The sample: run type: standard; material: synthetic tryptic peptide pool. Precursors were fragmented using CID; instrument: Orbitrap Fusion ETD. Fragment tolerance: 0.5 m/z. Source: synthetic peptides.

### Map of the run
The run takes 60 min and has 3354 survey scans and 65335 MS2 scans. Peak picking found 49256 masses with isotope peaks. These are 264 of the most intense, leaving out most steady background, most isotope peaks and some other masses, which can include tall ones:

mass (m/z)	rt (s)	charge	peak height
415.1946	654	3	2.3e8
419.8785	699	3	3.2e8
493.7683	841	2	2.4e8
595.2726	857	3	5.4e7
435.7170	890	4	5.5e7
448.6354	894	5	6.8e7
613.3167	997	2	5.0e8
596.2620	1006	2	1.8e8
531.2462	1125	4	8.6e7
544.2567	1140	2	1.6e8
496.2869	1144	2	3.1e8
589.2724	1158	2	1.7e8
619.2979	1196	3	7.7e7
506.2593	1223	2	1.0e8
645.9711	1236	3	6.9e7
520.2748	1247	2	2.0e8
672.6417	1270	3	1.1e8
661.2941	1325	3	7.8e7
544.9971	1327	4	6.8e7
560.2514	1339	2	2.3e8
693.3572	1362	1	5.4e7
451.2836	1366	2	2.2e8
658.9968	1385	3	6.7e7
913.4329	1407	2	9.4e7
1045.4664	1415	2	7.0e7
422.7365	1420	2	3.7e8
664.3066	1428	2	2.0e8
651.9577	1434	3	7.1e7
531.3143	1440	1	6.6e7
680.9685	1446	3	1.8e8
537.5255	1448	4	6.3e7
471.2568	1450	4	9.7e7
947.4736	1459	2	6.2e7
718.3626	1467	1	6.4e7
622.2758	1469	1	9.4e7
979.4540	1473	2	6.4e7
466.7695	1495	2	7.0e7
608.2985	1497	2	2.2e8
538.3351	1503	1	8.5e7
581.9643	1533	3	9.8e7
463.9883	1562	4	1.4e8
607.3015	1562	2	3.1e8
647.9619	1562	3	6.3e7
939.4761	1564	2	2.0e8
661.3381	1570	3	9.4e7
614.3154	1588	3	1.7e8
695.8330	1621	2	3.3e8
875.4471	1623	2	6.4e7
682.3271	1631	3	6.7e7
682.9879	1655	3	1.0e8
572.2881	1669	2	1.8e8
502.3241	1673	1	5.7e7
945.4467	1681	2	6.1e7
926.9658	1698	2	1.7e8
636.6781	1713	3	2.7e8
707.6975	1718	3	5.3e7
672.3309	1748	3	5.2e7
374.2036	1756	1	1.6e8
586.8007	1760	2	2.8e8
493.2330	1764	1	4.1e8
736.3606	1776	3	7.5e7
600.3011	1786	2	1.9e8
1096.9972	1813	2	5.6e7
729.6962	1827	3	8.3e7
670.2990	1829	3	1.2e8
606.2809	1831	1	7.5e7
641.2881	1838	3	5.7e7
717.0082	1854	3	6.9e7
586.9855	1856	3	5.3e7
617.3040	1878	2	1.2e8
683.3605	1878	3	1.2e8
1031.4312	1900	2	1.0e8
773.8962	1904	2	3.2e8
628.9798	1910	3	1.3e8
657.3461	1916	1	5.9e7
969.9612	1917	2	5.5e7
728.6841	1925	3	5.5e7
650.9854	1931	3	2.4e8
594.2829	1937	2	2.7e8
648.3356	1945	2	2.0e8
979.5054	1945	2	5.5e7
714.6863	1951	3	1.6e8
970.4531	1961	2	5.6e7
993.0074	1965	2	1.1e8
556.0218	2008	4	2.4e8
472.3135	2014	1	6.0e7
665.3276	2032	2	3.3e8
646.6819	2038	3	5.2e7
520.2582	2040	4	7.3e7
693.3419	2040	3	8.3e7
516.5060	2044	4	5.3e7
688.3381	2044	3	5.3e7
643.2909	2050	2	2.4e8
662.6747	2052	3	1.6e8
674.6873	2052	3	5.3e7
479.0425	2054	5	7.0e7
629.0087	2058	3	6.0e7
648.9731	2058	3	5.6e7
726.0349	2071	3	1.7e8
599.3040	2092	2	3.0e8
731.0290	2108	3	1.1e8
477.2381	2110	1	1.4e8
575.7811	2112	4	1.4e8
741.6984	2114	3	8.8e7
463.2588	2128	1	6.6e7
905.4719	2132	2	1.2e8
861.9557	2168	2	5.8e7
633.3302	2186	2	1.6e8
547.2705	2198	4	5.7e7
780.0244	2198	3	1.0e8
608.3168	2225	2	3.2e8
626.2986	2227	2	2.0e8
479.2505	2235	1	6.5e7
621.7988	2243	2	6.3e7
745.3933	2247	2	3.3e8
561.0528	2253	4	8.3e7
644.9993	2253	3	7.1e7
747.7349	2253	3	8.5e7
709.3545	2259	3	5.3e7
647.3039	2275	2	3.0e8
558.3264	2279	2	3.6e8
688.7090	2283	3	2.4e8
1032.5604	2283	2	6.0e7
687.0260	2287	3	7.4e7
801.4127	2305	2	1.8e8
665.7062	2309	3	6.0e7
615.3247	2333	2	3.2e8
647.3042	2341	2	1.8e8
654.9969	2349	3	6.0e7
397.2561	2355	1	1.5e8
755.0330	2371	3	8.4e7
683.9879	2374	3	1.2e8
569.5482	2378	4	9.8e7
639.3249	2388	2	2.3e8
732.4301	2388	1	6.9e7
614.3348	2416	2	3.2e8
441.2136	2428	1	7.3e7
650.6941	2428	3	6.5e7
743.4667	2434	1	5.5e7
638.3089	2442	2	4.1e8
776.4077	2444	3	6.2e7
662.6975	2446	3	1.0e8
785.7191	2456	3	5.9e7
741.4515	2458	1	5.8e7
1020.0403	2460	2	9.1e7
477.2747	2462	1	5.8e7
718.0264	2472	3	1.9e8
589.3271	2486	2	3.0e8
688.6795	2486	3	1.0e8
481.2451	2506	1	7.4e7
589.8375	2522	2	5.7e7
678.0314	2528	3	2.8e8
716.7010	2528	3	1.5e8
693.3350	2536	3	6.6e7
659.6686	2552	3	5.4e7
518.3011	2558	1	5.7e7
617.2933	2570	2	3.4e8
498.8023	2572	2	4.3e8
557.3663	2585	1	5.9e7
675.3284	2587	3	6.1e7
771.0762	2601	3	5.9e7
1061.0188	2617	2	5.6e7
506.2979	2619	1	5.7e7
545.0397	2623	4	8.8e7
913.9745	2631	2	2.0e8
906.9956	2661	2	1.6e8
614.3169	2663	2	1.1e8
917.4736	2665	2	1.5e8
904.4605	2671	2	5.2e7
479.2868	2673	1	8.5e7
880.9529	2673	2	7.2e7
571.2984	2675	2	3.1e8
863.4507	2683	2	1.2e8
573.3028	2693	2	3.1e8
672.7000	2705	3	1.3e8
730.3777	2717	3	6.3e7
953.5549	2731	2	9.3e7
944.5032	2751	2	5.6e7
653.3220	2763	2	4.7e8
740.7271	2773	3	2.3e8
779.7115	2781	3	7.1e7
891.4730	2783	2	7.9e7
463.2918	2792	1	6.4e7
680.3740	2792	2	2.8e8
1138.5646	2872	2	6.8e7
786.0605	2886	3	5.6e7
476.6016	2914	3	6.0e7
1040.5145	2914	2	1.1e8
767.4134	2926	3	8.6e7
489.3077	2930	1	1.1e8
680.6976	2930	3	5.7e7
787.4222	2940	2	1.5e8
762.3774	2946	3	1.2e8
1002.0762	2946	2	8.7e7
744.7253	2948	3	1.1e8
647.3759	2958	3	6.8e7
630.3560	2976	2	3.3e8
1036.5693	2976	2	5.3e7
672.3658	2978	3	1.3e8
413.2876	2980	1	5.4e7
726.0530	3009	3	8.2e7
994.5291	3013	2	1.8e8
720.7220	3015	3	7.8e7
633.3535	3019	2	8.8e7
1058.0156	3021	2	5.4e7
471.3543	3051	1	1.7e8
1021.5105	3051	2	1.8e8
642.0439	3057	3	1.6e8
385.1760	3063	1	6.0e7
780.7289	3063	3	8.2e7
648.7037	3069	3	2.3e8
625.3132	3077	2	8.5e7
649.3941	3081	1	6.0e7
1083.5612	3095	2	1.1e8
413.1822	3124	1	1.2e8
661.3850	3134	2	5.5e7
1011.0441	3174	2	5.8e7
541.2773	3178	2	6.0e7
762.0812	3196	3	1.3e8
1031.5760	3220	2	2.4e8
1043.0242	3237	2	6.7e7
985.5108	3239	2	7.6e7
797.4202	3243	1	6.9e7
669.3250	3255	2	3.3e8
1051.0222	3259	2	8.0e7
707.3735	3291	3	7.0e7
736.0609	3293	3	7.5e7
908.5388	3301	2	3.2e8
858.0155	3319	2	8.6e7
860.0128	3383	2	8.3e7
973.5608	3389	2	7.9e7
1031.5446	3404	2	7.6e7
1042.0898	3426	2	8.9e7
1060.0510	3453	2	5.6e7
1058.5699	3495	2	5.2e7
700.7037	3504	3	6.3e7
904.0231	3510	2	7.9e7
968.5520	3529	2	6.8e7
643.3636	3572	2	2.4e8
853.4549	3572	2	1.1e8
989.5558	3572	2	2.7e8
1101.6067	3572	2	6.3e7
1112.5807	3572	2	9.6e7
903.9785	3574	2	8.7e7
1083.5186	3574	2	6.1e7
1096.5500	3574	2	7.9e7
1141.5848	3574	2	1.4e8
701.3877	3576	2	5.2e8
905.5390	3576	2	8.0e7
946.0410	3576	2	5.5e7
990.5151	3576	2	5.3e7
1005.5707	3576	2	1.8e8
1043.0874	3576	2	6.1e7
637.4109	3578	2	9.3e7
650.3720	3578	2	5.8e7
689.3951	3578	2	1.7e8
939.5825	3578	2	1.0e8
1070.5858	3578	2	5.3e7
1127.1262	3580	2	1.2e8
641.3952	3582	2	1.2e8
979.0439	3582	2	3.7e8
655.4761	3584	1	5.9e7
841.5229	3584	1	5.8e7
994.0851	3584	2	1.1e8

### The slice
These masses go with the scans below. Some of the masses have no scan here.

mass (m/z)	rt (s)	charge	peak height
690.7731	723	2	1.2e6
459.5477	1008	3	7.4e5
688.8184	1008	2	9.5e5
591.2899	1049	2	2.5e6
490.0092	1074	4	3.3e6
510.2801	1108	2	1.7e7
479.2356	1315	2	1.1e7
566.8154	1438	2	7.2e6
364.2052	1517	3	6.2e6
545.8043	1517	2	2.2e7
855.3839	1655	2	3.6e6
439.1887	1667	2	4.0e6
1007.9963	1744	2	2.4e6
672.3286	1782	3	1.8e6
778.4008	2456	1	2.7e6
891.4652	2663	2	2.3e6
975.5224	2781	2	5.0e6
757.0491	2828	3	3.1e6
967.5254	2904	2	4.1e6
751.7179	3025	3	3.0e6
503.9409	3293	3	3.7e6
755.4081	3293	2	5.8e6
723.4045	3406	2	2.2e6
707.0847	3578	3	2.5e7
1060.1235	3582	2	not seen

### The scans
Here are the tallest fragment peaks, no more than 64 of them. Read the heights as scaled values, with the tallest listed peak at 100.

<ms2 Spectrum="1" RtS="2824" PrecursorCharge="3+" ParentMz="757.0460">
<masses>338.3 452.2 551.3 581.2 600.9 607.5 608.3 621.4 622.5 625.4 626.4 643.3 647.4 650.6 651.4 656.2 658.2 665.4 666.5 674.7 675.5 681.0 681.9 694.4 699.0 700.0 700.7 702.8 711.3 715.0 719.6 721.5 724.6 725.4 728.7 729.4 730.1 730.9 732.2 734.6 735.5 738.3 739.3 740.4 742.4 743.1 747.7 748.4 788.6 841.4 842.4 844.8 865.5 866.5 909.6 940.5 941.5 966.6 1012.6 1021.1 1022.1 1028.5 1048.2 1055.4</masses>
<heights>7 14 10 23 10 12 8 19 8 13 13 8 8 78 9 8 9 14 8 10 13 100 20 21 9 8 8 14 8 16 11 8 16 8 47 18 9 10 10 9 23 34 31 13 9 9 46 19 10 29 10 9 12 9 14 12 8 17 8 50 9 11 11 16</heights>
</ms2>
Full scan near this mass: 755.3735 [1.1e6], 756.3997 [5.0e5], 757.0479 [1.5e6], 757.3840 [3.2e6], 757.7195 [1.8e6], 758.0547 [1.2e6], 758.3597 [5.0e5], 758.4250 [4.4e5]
Marked peaks: 338.3 [y2]; 452.2 [y3]; 581.2 [y4]; 694.4 [y5]; 841.4 [y6]; 940.5 [y7]; 1055.4 [y8]; 621.4 [y9^2]; 702.8 [y10^2]; 1021.1 [y16^2]; 681.0 [y16^3]; 865.5 [b8]; 1028.5 [b9]; 665.4 [b11^2]; 715.0 [b12^2]; 788.6 [b13^2]; 909.6 [b15^2]; 966.6 [b16^2]; 1048.2 [b17^2]; 656.2 [b11-H2O^2]; 842.4 [y6+i]; 941.5 [y7+i]
Sequence: LDPVQKALYWDVM[Oxidation]LENYR
Probability: 0.98

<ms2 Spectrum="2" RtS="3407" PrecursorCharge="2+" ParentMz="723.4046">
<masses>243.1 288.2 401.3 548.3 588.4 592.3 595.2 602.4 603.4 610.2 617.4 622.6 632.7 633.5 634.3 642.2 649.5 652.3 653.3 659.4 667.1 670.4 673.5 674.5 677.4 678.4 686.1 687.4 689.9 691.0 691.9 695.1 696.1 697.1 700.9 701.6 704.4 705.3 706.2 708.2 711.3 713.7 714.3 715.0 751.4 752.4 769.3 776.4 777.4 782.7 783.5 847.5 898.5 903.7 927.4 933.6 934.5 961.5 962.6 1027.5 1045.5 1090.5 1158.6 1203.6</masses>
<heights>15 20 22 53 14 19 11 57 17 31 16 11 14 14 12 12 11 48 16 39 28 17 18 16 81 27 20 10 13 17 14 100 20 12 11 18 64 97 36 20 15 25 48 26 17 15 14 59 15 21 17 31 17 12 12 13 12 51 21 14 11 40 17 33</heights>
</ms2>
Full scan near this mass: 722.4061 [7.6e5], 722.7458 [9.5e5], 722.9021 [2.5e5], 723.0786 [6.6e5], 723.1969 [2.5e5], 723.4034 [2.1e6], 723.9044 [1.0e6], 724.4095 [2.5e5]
Marked peaks: 288.2 [y2]; 401.3 [y3]; 548.3 [y4]; 677.4 [y5]; 776.4 [y6]; 847.5 [y7]; 961.5 [y8]; 1090.5 [y9]; 1203.6 [y10]; 602.4 [y10^2]; 243.1 [b2]; 670.4 [b6]; 769.3 [b7]; 898.5 [b8]; 1045.5 [b9]; 1158.6 [b10]; 652.3 [b6-H2O]; 751.4 [b7-H2O]; 1027.5 [b9-H2O]; 659.4 [y11^2 or y5-H2O]; 714.3 [prec-H2O^2]; 678.4 [y5+i]; 777.4 [y6+i]; 962.6 [y8+i]
Sequence: EIIENAVEFILR
Probability: 0.99

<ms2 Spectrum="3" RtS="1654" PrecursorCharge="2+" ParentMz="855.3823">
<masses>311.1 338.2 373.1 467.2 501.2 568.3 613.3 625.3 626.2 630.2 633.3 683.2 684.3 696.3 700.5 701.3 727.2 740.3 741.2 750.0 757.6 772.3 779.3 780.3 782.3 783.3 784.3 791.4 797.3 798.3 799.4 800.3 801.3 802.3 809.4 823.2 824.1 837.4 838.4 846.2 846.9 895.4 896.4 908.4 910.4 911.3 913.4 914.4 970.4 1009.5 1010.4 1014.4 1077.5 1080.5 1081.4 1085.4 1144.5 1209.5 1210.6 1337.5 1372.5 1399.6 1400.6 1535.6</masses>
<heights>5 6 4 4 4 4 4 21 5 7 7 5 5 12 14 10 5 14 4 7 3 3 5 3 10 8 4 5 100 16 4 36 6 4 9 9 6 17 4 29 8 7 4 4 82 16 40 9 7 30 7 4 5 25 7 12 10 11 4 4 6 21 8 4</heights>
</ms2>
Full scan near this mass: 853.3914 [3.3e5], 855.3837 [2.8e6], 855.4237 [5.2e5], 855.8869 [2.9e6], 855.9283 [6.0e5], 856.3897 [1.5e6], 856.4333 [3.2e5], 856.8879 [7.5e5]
Marked peaks: 338.2 [y2]; 467.2 [y3]; 568.3 [y4]; 625.3 [y5]; 740.3 [y6]; 797.3 [y7]; 910.4 [y8]; 1009.5 [y9]; 1080.5 [y10]; 1209.5 [y11]; 1337.5 [y12]; 791.4 [y14^2]; 373.1 [b3]; 501.2 [b4]; 630.2 [b5]; 800.3 [b7]; 913.4 [b8]; 970.4 [b9]; 1085.4 [b10]; 1372.5 [b13]; 1535.6 [b14]; 779.3 [y7-H2O]; 613.3 [b5-NH3]; 683.2 [b6-H2O]; 684.3 [b6-NH3]; 782.3 [b7-H2O]; 895.4 [b8-H2O]; 772.3 [a7]; 846.2 [prec-H2O^2]; 626.2 [y5+i]; 741.2 [y6+i]; 798.3 [y7+i]; 801.3 [b7+i]; 911.3 [y8+i]; 914.4 [b8+i]; 1010.4 [y9+i]; 1081.4 [y10+i]; 1210.6 [y11+i]
Sequence: QEDQEAVLGDGTEYR
Probability: 0.99

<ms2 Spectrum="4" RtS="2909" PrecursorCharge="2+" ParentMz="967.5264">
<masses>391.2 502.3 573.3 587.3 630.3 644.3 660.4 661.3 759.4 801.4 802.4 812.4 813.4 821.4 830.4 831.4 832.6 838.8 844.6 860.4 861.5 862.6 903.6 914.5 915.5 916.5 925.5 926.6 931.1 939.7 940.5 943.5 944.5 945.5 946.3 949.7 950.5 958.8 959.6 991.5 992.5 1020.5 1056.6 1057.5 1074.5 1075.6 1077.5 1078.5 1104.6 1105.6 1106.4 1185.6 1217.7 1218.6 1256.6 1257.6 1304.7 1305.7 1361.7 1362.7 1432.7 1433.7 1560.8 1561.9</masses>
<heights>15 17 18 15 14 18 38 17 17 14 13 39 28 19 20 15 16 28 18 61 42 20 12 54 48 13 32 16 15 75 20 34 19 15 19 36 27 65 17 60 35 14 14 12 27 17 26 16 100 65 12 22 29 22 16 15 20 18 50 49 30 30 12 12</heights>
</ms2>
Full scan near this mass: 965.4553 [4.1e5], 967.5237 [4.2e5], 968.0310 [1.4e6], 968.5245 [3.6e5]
Marked peaks: 660.4 [y6]; 759.4 [y7]; 860.4 [y8]; 991.5 [y9]; 1104.6 [y10]; 1217.7 [y11]; 1304.7 [y12]; 1361.7 [y13]; 1432.7 [y14]; 1560.8 [y15]; 502.3 [b4]; 573.3 [b5]; 630.3 [b6]; 830.4 [b8]; 943.5 [b9]; 1074.5 [b10]; 812.4 [b8-H2O]; 925.5 [b9-H2O]; 1056.6 [b10-H2O]; 1256.6 [b12-H2O]; 958.8 [prec-H2O^2]; 661.3 [y6+i]; 861.5 [y8+i]; 926.6 [b9-H2O+i]; 944.5 [b9+i]; 992.5 [y9+i]; 1075.6 [b10+i]; 1105.6 [y10+i]; 1218.6 [y11+i]; 1305.7 [y12+i]; 1362.7 [y13+i]; 1433.7 [y14+i]; 1561.9 [y15+i]
Sequence: PLYQAGSILMTVNTLQGK
Probability: 0.99

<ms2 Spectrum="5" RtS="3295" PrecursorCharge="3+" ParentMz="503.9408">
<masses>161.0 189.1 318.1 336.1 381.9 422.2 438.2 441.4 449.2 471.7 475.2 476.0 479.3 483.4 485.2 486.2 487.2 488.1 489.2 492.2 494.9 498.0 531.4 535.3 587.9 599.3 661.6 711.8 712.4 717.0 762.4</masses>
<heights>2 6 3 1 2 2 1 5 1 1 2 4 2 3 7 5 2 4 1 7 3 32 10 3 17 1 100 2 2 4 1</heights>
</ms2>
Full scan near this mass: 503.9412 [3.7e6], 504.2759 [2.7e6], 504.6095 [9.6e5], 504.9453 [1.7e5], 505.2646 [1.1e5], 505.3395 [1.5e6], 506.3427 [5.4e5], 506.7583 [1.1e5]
Marked peaks: 535.3 [y4]; 531.4 [y9^2]; 587.9 [y10^2]; 661.6 [y11^2]; 441.4 [y11^3]; 189.1 [b2]; 498.0 [prec-H2O^3]
Sequence: STFLSVINLLEHH
Probability: 0.99

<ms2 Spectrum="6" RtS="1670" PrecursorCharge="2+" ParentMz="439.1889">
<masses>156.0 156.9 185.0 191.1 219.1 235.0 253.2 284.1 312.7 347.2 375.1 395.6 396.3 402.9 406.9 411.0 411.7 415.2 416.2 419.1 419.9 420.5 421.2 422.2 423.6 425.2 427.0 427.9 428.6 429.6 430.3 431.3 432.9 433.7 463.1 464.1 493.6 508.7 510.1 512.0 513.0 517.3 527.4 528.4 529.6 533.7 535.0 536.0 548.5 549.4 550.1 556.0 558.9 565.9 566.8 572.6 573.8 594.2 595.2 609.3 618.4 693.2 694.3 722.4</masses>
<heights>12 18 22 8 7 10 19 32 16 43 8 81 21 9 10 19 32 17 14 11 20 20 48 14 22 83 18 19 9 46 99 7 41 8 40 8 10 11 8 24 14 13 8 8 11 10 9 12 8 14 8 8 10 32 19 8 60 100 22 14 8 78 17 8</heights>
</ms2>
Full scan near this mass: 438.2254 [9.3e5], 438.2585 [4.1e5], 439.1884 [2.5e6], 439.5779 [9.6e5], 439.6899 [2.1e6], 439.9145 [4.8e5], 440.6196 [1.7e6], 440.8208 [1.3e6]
Marked peaks: 156.0 [y1]; 463.1 [y3]; 594.2 [y4]; 693.2 [y5]; 347.2 [y5^2]; 395.6 [y6^2]; 185.0 [b2]; 284.1 [b3]; 415.2 [b4]; 430.3 [prec-H2O^2]; 464.1 [y3+i]; 595.2 [y4+i]; 694.3 [y5+i]
Sequence: SPVMC[Carbamidomethyl]FH
Probability: 0.99

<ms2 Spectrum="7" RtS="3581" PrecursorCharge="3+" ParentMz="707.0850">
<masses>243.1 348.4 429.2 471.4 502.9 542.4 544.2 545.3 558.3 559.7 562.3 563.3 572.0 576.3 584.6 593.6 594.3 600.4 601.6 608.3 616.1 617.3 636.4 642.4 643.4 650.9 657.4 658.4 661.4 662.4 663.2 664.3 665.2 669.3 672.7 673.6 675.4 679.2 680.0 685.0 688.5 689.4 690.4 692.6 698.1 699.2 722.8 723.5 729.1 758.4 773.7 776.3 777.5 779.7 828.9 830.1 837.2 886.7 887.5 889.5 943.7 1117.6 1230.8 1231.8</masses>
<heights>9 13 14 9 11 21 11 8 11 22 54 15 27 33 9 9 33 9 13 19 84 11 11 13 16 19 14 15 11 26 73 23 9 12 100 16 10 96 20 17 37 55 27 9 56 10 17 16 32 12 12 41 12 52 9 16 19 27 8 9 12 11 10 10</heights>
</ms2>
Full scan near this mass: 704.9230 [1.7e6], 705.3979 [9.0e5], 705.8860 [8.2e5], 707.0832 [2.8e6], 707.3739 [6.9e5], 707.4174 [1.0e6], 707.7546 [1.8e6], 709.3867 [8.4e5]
Marked peaks: 562.3 [y5]; 663.2 [y6]; 776.3 [y7]; 889.5 [y8]; 558.3 [y10^2]; 243.1 [b2]; 502.9 [b9^2]; 1117.6 [b10]; 559.7 [b10^2]; 1230.8 [b11]; 616.1 [b11^2]; 672.7 [b12^2]; 729.1 [b13^2]; 779.7 [b14^2]; 837.2 [b15^2]; 886.7 [b16^2]; 943.7 [b17^2]; 429.2 [y4-H2O]; 544.2 [y5-H2O]; 758.4 [y7-H2O]; 563.3 [y5+i]; 664.3 [y6+i]; 777.5 [y7+i]
Sequence: LEGVEHLLLLLLLTDVNSK
Probability: 0.99

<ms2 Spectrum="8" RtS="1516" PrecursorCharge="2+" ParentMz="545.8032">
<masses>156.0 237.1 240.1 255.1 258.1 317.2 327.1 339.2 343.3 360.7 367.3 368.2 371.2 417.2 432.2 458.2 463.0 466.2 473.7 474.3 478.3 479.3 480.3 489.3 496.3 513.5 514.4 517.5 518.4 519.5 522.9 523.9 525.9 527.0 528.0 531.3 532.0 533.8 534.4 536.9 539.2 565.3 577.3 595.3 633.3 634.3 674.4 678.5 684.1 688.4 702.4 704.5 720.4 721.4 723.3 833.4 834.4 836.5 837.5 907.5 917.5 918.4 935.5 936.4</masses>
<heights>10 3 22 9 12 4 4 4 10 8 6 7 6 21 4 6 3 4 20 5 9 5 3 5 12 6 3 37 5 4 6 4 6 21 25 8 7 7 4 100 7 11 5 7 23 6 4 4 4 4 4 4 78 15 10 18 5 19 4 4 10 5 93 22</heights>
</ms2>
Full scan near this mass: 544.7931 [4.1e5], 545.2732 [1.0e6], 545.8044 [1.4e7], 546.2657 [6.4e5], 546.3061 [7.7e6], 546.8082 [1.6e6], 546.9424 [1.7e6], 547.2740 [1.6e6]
Marked peaks: 156.0 [y1]; 255.1 [y2]; 368.2 [y3]; 496.3 [y4]; 633.3 [y5]; 317.2 [y5^2]; 720.4 [y6]; 360.7 [y6^2]; 833.4 [y7]; 417.2 [y7^2]; 473.7 [y8^2]; 517.5 [y9^2]; 258.1 [b3]; 371.2 [b4]; 458.2 [b5]; 595.3 [b6]; 723.3 [b7]; 836.5 [b8]; 935.5 [b9]; 237.1 [y2-H2O]; 702.4 [y6-H2O]; 240.1 [b3-H2O]; 577.3 [b6-H2O]; 917.5 [b9-H2O]; 343.3 [a4]; 907.5 [a9]; 536.9 [prec-H2O^2]; 634.3 [y5+i]; 721.4 [y6+i]; 834.4 [y7+i]; 837.5 [b8+i]; 936.4 [b9+i]
Sequence: GSLISHQLVH
Probability: 0.99

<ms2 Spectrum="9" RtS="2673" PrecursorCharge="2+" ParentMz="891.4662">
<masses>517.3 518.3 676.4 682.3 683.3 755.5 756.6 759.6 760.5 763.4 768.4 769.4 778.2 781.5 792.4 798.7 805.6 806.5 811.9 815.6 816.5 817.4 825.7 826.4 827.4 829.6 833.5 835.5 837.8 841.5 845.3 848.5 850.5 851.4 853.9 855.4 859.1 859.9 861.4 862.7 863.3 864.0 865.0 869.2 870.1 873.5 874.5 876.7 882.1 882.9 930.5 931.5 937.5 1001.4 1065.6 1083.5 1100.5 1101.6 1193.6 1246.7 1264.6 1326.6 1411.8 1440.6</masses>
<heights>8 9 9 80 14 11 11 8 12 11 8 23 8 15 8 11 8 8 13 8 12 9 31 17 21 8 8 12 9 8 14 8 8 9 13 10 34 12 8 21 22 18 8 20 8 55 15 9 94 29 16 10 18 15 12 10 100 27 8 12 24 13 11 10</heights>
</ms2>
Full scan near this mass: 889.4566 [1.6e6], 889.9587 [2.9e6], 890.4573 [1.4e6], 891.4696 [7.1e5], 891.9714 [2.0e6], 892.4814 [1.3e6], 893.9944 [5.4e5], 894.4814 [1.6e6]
Marked peaks: 682.3 [y7]; 781.5 [y8]; 937.5 [y9]; 1065.6 [y10]; 1193.6 [y11]; 1264.6 [y12]; 1411.8 [y13]; 518.3 [b4]; 845.3 [b7]; 1001.4 [b8]; 1100.5 [b9]; 1326.6 [b11]; 1440.6 [b13]; 825.7 [b15^2]; 1246.7 [y12-H2O]; 827.4 [b7-H2O]; 1083.5 [b9-NH3]; 763.4 [y8-H2O or y14^2]; 882.1 [prec-H2O^2]; 683.3 [y7+i]; 1101.6 [b9+i]
Sequence: C[Carbamidomethyl]PLFAQQRVPEGGPLL
Probability: 0.90

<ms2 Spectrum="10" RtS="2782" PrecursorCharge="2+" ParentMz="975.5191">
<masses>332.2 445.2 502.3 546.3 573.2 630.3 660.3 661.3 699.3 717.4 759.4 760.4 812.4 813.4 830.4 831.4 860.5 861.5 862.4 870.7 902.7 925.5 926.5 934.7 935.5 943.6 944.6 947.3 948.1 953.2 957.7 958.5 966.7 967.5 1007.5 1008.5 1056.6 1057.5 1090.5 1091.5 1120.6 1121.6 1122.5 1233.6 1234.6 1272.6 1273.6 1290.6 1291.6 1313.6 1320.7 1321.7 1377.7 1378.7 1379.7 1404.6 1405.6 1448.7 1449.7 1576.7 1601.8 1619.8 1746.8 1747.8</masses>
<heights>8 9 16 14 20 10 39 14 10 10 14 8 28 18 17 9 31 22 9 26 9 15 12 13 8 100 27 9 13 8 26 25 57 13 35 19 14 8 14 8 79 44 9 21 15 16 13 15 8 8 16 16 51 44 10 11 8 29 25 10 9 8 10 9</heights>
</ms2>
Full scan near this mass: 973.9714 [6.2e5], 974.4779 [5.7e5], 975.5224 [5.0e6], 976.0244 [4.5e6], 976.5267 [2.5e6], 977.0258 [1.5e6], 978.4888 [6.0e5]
Compared with scan 4, this peptide measures about 15.99 Da heavier. Recurring here: scan 4's b4, b5, b6, b8, b9, y6, y7 and y8. Moved by the same mass: scan 4's b10 to 1090.5, y9 to 1007.5, y10 to 1120.6, y11 to 1233.6, y12 to 1320.7.
Marked peaks: 332.2 [y3]; 445.2 [y4]; 546.3 [y5]; 660.3 [y6]; 759.4 [y7]; 860.5 [y8]; 1007.5 [y9]; 1120.6 [y10]; 1233.6 [y11]; 1320.7 [y12]; 1377.7 [y13]; 1448.7 [y14]; 1576.7 [y15]; 870.7 [y16^2]; 502.3 [b4]; 573.2 [b5]; 630.3 [b6]; 717.4 [b7]; 830.4 [b8]; 943.6 [b9]; 1090.5 [b10]; 1290.6 [b12]; 1404.6 [b13]; 1746.8 [b16]; 699.3 [b7-H2O]; 812.4 [b8-H2O]; 925.5 [b9-H2O]; 1272.6 [b12-H2O]; 1601.8 [b15-NH3]; 966.7 [prec-H2O^2]; 661.3 [y6+i]; 760.4 [y7+i]; 831.4 [b8+i]; 944.6 [b9+i]; 1008.5 [y9+i]; 1091.5 [b10+i]; 1121.6 [y10+i]; 1234.6 [y11+i]; 1291.6 [b12+i]; 1321.7 [y12+i]; 1378.7 [y13+i]; 1405.6 [b13+i]; 1449.7 [y14+i]; 1747.8 [b16+i]
Sequence: PLYQAGSILM[Oxidation]TVNTLQGK
Probability: 0.99

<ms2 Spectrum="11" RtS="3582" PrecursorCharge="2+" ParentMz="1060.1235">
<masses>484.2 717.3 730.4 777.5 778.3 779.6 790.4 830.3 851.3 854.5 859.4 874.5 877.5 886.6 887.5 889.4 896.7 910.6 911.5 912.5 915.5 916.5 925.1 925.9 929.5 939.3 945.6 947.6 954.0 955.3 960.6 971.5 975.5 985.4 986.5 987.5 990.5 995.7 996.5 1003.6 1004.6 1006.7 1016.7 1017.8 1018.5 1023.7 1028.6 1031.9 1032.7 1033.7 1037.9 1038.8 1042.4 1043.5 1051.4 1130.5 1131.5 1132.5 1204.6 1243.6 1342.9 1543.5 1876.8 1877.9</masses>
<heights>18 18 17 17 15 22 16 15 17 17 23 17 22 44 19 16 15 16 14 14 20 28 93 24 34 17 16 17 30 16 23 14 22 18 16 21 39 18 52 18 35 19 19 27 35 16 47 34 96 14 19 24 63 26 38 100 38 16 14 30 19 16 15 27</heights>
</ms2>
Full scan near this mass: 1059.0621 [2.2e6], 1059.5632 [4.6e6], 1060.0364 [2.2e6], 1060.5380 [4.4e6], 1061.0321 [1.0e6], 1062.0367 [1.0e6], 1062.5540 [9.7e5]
The same neutral mass as scan 7, in a different charge state and at about the same time. Recurring here: scan 7's b14^2, b16^2 and y8.
Marked peaks: 889.4 [y8]; 910.6 [y16^2]; 939.3 [y17^2]; 1003.6 [y18^2]; 1004.6 [b9]; 779.6 [b14^2]; 886.6 [b16^2]; 1051.4 [prec-H2O^2]
Sequence: LEGVEHLLLLLLLTDVNSK
Probability: 0.90

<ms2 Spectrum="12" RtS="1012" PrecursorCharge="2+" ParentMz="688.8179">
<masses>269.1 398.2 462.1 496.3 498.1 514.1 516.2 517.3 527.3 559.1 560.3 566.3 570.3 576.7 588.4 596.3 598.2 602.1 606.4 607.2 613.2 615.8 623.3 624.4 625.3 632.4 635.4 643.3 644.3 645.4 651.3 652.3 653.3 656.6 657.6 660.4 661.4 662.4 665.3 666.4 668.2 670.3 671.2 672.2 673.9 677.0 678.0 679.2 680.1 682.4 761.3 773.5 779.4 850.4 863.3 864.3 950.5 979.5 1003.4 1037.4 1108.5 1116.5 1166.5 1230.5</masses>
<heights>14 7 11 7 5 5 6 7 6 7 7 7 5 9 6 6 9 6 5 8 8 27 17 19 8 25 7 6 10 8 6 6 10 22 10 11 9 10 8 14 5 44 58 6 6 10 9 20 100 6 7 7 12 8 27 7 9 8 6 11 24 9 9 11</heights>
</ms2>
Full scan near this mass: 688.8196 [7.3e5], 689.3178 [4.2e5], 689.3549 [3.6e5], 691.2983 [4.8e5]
Marked peaks: 779.4 [y6]; 850.4 [y7]; 979.5 [y8]; 1108.5 [y9]; 623.3 [y10^2]; 269.1 [b2]; 398.2 [b3]; 527.3 [b4]; 598.2 [b5]; 761.3 [b6]; 1003.4 [b8]; 1116.5 [b9]; 1230.5 [b10]; 615.8 [b10^2]; 570.3 [a5]; 680.1 [prec-H2O^2]
Sequence: MHEEAYNKLNQ
Probability: 0.99

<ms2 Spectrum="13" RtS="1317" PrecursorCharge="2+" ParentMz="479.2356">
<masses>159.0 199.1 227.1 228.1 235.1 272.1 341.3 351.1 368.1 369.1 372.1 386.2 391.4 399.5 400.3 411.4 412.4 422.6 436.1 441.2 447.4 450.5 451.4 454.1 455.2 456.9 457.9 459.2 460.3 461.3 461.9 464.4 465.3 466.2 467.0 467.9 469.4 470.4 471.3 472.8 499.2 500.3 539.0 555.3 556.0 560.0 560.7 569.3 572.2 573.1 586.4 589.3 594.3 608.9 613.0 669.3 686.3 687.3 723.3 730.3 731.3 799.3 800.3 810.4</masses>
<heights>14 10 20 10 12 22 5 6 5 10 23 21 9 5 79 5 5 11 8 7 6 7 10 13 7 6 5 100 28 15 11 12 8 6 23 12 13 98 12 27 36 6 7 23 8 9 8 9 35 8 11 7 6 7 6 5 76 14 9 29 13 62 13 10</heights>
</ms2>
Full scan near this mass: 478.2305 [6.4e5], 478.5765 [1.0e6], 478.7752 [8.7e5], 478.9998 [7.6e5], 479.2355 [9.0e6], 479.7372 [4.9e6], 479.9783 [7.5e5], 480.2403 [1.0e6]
Marked peaks: 235.1 [y2]; 372.1 [y3]; 459.2 [y4]; 572.2 [y5]; 686.3 [y6]; 799.3 [y7]; 400.3 [y7^2]; 159.0 [b2]; 272.1 [b3]; 386.2 [b4]; 499.2 [b5]; 586.4 [b6]; 723.3 [b7]; 810.4 [b8]; 441.2 [y4-H2O]; 669.3 [y6-NH3]; 368.1 [b4-H2O]; 369.1 [b4-NH3]; 569.3 [b6-NH3]; 470.4 [prec-H2O^2]; 460.3 [y4+i]; 500.3 [b5+i]; 573.1 [y5+i]; 687.3 [y6+i]; 800.3 [y7+i]
Sequence: SALNLSHSE
Probability: 0.99

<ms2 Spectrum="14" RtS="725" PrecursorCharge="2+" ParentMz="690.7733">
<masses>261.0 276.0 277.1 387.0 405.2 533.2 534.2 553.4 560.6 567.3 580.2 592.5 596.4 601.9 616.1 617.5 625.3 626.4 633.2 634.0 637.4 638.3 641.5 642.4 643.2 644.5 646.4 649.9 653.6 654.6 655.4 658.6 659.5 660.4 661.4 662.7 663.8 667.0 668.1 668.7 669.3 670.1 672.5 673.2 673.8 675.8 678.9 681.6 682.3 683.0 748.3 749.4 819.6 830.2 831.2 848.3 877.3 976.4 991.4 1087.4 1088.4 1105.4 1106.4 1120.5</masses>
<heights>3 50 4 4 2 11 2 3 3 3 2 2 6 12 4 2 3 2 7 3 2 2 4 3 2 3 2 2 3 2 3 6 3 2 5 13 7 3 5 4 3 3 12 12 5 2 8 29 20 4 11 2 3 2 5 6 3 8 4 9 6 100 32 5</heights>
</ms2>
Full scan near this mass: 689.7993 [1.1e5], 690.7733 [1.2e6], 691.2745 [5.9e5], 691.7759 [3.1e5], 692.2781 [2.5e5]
Marked peaks: 405.2 [y3]; 533.2 [y4]; 661.4 [y5]; 748.3 [y6]; 877.3 [y7]; 991.4 [y8]; 1120.5 [y9]; 261.0 [b2]; 633.2 [b5]; 848.3 [b7]; 976.4 [b8]; 616.1 [b5-NH3]; 830.2 [b7-H2O]; 831.2 [b7-NH3]; 681.6 [prec-H2O^2]; 534.2 [y4+i]; 749.4 [y6+i]
Sequence: MEENESQKC[Carbamidomethyl]EP
Probability: 0.98

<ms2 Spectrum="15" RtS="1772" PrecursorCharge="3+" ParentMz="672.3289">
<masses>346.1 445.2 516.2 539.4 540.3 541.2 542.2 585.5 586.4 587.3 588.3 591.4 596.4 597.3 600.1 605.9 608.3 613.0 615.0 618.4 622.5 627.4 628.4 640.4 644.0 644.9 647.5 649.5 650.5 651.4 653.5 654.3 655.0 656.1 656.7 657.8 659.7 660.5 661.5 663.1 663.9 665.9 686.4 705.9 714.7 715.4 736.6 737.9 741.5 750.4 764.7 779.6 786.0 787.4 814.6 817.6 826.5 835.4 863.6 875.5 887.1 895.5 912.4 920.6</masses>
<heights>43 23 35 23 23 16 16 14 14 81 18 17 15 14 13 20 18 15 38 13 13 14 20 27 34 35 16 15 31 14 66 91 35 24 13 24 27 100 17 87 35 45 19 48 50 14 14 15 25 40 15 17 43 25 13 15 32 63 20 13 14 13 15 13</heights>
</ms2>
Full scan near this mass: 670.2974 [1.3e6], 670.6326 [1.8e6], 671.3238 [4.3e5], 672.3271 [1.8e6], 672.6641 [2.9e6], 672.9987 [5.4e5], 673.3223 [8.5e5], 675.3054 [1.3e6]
Marked peaks: 346.1 [y3]; 445.2 [y4]; 516.2 [y5]; 587.3 [y6]; 686.4 [y7]; 787.4 [y8]; 654.3 [y13^2]; 912.4 [b8]; 615.0 [b11^2]; 714.7 [b13^2]; 750.4 [b14^2]; 786.0 [b15^2]; 835.4 [b16^2]; 588.3 [y6+i]
Sequence: LHC[Carbamidomethyl]PEAGFSTQTVAAVGNR
Probability: 0.99

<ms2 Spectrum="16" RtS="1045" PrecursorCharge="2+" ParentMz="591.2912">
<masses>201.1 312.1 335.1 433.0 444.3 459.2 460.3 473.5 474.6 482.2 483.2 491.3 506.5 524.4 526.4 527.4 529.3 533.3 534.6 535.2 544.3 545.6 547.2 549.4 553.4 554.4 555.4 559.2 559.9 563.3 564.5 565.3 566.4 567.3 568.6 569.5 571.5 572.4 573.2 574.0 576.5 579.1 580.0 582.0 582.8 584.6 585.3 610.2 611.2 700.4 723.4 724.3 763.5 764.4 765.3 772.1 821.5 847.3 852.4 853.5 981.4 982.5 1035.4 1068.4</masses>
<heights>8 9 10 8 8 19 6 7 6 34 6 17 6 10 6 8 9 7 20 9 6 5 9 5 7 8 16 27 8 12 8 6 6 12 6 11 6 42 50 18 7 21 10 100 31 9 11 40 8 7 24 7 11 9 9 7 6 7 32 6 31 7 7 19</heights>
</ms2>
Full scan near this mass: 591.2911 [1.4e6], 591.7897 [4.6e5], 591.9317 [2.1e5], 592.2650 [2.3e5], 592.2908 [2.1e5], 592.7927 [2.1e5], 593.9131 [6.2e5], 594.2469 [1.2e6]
Marked peaks: 335.1 [y3]; 482.2 [y4]; 610.2 [y5]; 723.4 [y6]; 852.4 [y7]; 981.4 [y8]; 491.3 [y8^2]; 1068.4 [y9]; 535.2 [y9^2]; 201.1 [b2]; 459.2 [b4]; 572.4 [b5]; 700.4 [b6]; 847.3 [b7]; 1035.4 [b9]; 312.1 [b3-H2O]; 554.4 [b5-H2O]; 544.3 [a5]; 582.0 [prec-H2O^2]; 460.3 [b4+i]; 483.2 [y4+i]; 611.2 [y5+i]; 724.3 [y6+i]; 853.5 [y7+i]; 982.5 [y8+i]
Sequence: ISEEIQM[Oxidation]STK
Probability: 0.99

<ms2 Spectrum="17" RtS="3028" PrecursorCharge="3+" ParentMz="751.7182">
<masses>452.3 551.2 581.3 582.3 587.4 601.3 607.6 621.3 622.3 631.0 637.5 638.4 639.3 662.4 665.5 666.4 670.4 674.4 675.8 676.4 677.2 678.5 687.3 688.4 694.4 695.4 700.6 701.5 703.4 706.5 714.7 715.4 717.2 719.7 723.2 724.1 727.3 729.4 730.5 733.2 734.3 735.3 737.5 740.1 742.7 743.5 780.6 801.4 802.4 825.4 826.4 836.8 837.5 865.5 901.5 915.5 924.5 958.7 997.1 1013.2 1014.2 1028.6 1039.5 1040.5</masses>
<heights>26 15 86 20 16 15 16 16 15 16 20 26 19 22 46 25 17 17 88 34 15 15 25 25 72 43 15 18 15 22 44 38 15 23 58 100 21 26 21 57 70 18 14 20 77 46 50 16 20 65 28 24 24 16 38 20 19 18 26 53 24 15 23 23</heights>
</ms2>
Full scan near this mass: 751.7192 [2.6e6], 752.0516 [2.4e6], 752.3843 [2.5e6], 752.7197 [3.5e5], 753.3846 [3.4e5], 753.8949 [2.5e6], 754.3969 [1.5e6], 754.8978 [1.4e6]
Relative to scan 1, the neutral mass is about 15.98 Da lighter. Shared peaks include scan 1's b8, b9, b11^2, y3, y4 and y5. Shifted by that mass, divided by the ion's charge: scan 1's b13^2 to 780.6, b15^2 to 901.5, b16^2 to 958.7, y6 to 825.4, y7 to 924.5.
Marked peaks: 452.3 [y3]; 581.3 [y4]; 694.4 [y5]; 825.4 [y6]; 924.5 [y7]; 1039.5 [y8]; 1013.2 [y16^2]; 675.8 [y16^3]; 865.5 [b8]; 1028.6 [b9]; 665.5 [b11^2]; 780.6 [b13^2]; 901.5 [b15^2]; 958.7 [b16^2]; 582.3 [y4+i]; 695.4 [y5+i]; 826.4 [y6+i]
Sequence: LDPVQKALYWDVMLENYR
Probability: 0.80
Lower-ranked matches: LDPAQRTLYRDVMLENYR, 0.20

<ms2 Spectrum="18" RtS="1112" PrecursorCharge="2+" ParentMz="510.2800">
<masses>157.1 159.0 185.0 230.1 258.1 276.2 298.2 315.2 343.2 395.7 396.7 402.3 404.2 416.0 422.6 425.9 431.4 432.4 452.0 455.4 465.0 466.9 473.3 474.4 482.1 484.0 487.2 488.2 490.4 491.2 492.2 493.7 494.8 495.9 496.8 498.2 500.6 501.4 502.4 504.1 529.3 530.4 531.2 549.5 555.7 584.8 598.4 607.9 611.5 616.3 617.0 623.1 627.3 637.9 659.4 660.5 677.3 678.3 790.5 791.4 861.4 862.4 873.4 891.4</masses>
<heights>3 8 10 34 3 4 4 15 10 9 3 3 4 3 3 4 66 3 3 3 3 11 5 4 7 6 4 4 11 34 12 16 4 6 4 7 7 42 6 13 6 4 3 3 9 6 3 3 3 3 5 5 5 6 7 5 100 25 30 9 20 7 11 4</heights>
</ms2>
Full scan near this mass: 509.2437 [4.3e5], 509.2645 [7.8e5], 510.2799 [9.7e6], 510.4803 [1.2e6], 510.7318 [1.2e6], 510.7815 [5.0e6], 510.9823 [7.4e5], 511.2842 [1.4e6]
Marked peaks: 276.2 [y2]; 404.2 [y3]; 491.2 [y4]; 677.3 [y5]; 790.5 [y6]; 395.7 [y6^2]; 861.4 [y7]; 431.4 [y7^2]; 466.9 [y8^2]; 230.1 [b3]; 343.2 [b4]; 529.3 [b5]; 616.3 [b6]; 873.4 [b8]; 258.1 [y2-H2O]; 473.3 [y4-H2O]; 659.4 [y5-H2O]; 315.2 [a4]; 501.4 [prec-H2O^2]; 492.2 [y4+i]; 678.3 [y5+i]; 791.4 [y6+i]; 862.4 [y7+i]
Sequence: SAAIWSKEK
Probability: 0.99

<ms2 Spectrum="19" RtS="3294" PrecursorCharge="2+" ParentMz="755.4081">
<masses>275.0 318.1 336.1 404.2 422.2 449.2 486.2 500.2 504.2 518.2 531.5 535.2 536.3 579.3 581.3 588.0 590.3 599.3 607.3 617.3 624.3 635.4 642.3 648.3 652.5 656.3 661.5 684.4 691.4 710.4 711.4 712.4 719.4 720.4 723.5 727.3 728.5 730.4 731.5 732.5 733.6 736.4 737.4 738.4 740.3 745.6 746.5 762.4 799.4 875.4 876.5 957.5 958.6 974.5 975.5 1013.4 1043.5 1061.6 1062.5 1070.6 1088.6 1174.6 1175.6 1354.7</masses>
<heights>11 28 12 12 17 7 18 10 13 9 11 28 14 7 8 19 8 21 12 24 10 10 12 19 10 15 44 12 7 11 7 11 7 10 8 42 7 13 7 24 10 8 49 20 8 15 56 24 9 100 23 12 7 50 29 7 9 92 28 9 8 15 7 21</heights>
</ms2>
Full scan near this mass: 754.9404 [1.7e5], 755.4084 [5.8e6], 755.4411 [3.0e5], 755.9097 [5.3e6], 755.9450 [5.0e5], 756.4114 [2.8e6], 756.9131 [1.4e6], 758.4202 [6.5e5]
The same neutral mass as scan 5, in a different charge state and at about the same time. Recurring here: that scan's y4, y9^2, y10^2 and y11^2.
Marked peaks: 422.2 [y3]; 535.2 [y4]; 648.3 [y5]; 762.4 [y6]; 875.4 [y7]; 974.5 [y8]; 1061.6 [y9]; 531.5 [y9^2]; 1174.6 [y10]; 588.0 [y10^2]; 661.5 [y11^2]; 336.1 [b3]; 449.2 [b4]; 635.4 [b6]; 1088.6 [b10]; 1354.7 [b12]; 275.0 [y2-H2O]; 404.2 [y3-H2O]; 1043.5 [y9-H2O]; 318.1 [b3-H2O]; 518.2 [b5-H2O]; 617.3 [b6-H2O]; 730.4 [b7-H2O]; 1070.6 [b10-H2O]; 607.3 [a6]; 720.4 [a7]; 957.5 [b9-H2O or y8-NH3]; 746.5 [prec-H2O^2]; 731.5 [b7-H2O+i]; 876.5 [y7+i]; 1062.5 [y9+i]; 1175.6 [y10+i]
Sequence: STFLSVINLLEHH
Probability: 0.99

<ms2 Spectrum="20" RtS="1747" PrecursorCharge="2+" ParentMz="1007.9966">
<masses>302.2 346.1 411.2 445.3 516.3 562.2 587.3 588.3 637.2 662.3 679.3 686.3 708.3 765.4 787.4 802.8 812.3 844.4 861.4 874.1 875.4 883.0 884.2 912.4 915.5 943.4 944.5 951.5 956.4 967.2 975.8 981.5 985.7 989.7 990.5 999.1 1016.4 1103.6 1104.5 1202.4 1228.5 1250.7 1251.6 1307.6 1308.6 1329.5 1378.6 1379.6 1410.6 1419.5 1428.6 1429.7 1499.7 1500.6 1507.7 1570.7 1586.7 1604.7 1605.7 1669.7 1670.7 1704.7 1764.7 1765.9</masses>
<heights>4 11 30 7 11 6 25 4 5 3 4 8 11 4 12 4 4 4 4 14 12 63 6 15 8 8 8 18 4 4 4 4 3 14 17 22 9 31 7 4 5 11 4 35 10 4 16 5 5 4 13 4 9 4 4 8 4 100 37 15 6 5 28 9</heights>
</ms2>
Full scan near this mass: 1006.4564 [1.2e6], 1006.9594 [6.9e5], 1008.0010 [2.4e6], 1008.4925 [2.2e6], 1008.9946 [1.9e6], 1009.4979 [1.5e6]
Same neutral mass as scan 15, at another charge and at about the same time. Shared peaks include that scan's b8, y3, y4, y5, y6, y7 and y8.
Marked peaks: 346.1 [y3]; 445.3 [y4]; 516.3 [y5]; 587.3 [y6]; 686.3 [y7]; 787.4 [y8]; 915.5 [y9]; 1016.4 [y10]; 1103.6 [y11]; 1250.7 [y12]; 1307.6 [y13]; 1378.6 [y14]; 1507.7 [y15]; 1604.7 [y16]; 1764.7 [y17]; 883.0 [y17^2]; 951.5 [y18^2]; 411.2 [b3]; 637.2 [b5]; 708.3 [b6]; 765.4 [b7]; 912.4 [b8]; 1228.5 [b11]; 1329.5 [b12]; 1428.6 [b13]; 1499.7 [b14]; 1570.7 [b15]; 1669.7 [b16]; 1586.7 [y16-H2O]; 874.1 [y17-H2O^2]; 981.5 [b9-H2O]; 1410.6 [b13-H2O]; 999.1 [prec-H2O^2]; 588.3 [y6+i]; 1104.5 [y11+i]; 1251.6 [y12+i]; 1308.6 [y13+i]; 1379.6 [y14+i]; 1429.7 [b13+i]; 1500.6 [b14+i]; 1605.7 [y16+i]; 1670.7 [b16+i]; 1765.9 [y17+i]
Sequence: LHC[Carbamidomethyl]PEAGFSTQTVAAVGNR
Probability: 0.99

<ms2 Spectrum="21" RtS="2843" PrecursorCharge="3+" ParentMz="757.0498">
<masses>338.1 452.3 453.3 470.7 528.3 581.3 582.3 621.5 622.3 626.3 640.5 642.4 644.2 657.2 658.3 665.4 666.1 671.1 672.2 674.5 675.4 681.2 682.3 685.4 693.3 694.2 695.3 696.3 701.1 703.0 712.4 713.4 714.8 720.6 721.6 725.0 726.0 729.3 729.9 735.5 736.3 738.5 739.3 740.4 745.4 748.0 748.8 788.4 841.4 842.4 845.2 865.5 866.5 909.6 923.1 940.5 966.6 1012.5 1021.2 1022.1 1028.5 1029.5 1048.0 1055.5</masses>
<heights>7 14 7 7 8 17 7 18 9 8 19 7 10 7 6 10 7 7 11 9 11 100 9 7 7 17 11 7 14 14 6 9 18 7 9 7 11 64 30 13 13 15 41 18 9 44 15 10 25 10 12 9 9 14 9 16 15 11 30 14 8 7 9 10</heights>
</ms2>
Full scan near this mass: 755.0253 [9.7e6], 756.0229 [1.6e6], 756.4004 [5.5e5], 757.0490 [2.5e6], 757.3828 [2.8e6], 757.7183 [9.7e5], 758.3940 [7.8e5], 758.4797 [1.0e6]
Same precursor as scan 1 and at about the same time. Shared peaks include that scan's y4, y5, y6, y7, y8, y9^2, y10^2 and y16^2.
Marked peaks: 338.1 [y2]; 452.3 [y3]; 581.3 [y4]; 694.2 [y5]; 841.4 [y6]; 940.5 [y7]; 470.7 [y7^2]; 1055.5 [y8]; 528.3 [y8^2]; 621.5 [y9^2]; 703.0 [y10^2]; 923.1 [y14^2]; 1021.2 [y16^2]; 865.5 [b8]; 1028.5 [b9]; 665.4 [b11^2]; 714.8 [b12^2]; 788.4 [b13^2]; 845.2 [b14^2]; 909.6 [b15^2]; 966.6 [b16^2]; 1048.0 [b17^2]; 681.2 [b6 or y16^3]; 582.3 [y4+i]; 842.4 [y6+i]
Sequence: LDPVQKALYWDVM[Oxidation]LENYR
Probability: 0.98

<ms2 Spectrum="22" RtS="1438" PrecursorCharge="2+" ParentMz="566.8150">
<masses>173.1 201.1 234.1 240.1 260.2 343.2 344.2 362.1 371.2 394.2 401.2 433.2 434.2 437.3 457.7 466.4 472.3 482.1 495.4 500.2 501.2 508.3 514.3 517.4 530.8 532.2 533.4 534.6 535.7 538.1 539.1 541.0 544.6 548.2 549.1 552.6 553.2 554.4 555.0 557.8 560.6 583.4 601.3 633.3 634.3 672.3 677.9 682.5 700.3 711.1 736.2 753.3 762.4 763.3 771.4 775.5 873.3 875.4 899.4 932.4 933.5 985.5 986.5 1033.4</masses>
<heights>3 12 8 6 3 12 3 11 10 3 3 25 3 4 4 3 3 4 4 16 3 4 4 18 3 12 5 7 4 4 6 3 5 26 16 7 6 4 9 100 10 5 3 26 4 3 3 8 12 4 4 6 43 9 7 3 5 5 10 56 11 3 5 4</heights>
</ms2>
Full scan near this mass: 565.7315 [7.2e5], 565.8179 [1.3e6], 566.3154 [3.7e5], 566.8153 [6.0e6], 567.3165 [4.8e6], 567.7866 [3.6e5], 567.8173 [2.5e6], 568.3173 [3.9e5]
Marked peaks: 234.1 [y2]; 362.1 [y3]; 433.2 [y4]; 532.2 [y5]; 633.3 [y6]; 762.4 [y7]; 875.4 [y8]; 932.4 [y9]; 1033.4 [y10]; 517.4 [y10^2]; 201.1 [b2]; 371.2 [b4]; 500.2 [b5]; 601.3 [b6]; 700.3 [b7]; 771.4 [b8]; 899.4 [b9]; 986.5 [b10]; 514.3 [y5-H2O]; 240.1 [b3-H2O]; 482.1 [b5-H2O]; 753.3 [b8-H2O]; 173.1 [a2]; 343.2 [a4]; 672.3 [a7]; 557.8 [prec-H2O^2]; 434.2 [y4+i]; 501.2 [b5+i]; 533.4 [y5+i]; 634.3 [y6+i]; 763.3 [y7+i]; 933.5 [y9+i]
Sequence: VTGLETVAQSK
Probability: 0.99

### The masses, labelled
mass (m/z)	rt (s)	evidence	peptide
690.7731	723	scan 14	MEENESQKC[Carbamidomethyl]EP
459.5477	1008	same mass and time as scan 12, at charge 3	MHEEAYNKLNQ
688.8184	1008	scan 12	MHEEAYNKLNQ
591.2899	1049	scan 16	ISEEIQM[Oxidation]STK
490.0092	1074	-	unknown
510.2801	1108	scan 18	SAAIWSKEK
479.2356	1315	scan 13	SALNLSHSE
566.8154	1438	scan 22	VTGLETVAQSK
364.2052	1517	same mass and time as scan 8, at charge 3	GSLISHQLVH
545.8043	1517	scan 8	GSLISHQLVH
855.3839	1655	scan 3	QEDQEAVLGDGTEYR
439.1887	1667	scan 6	SPVMC[Carbamidomethyl]FH
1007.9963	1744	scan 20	LHC[Carbamidomethyl]PEAGFSTQTVAAVGNR
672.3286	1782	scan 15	LHC[Carbamidomethyl]PEAGFSTQTVAAVGNR
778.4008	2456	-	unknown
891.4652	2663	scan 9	C[Carbamidomethyl]PLFAQQRVPEGGPLL
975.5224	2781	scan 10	PLYQAGSILM[Oxidation]TVNTLQGK
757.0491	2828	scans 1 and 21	LDPVQKALYWDVM[Oxidation]LENYR
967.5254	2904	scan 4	PLYQAGSILMTVNTLQGK
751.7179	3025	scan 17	LDPVQKALYWDVMLENYR (uncertain)
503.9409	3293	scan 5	STFLSVINLLEHH
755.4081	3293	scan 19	STFLSVINLLEHH
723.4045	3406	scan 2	EIIENAVEFILR
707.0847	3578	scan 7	LEGVEHLLLLLLLTDVNSK
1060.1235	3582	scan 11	LEGVEHLLLLLLLTDVNSK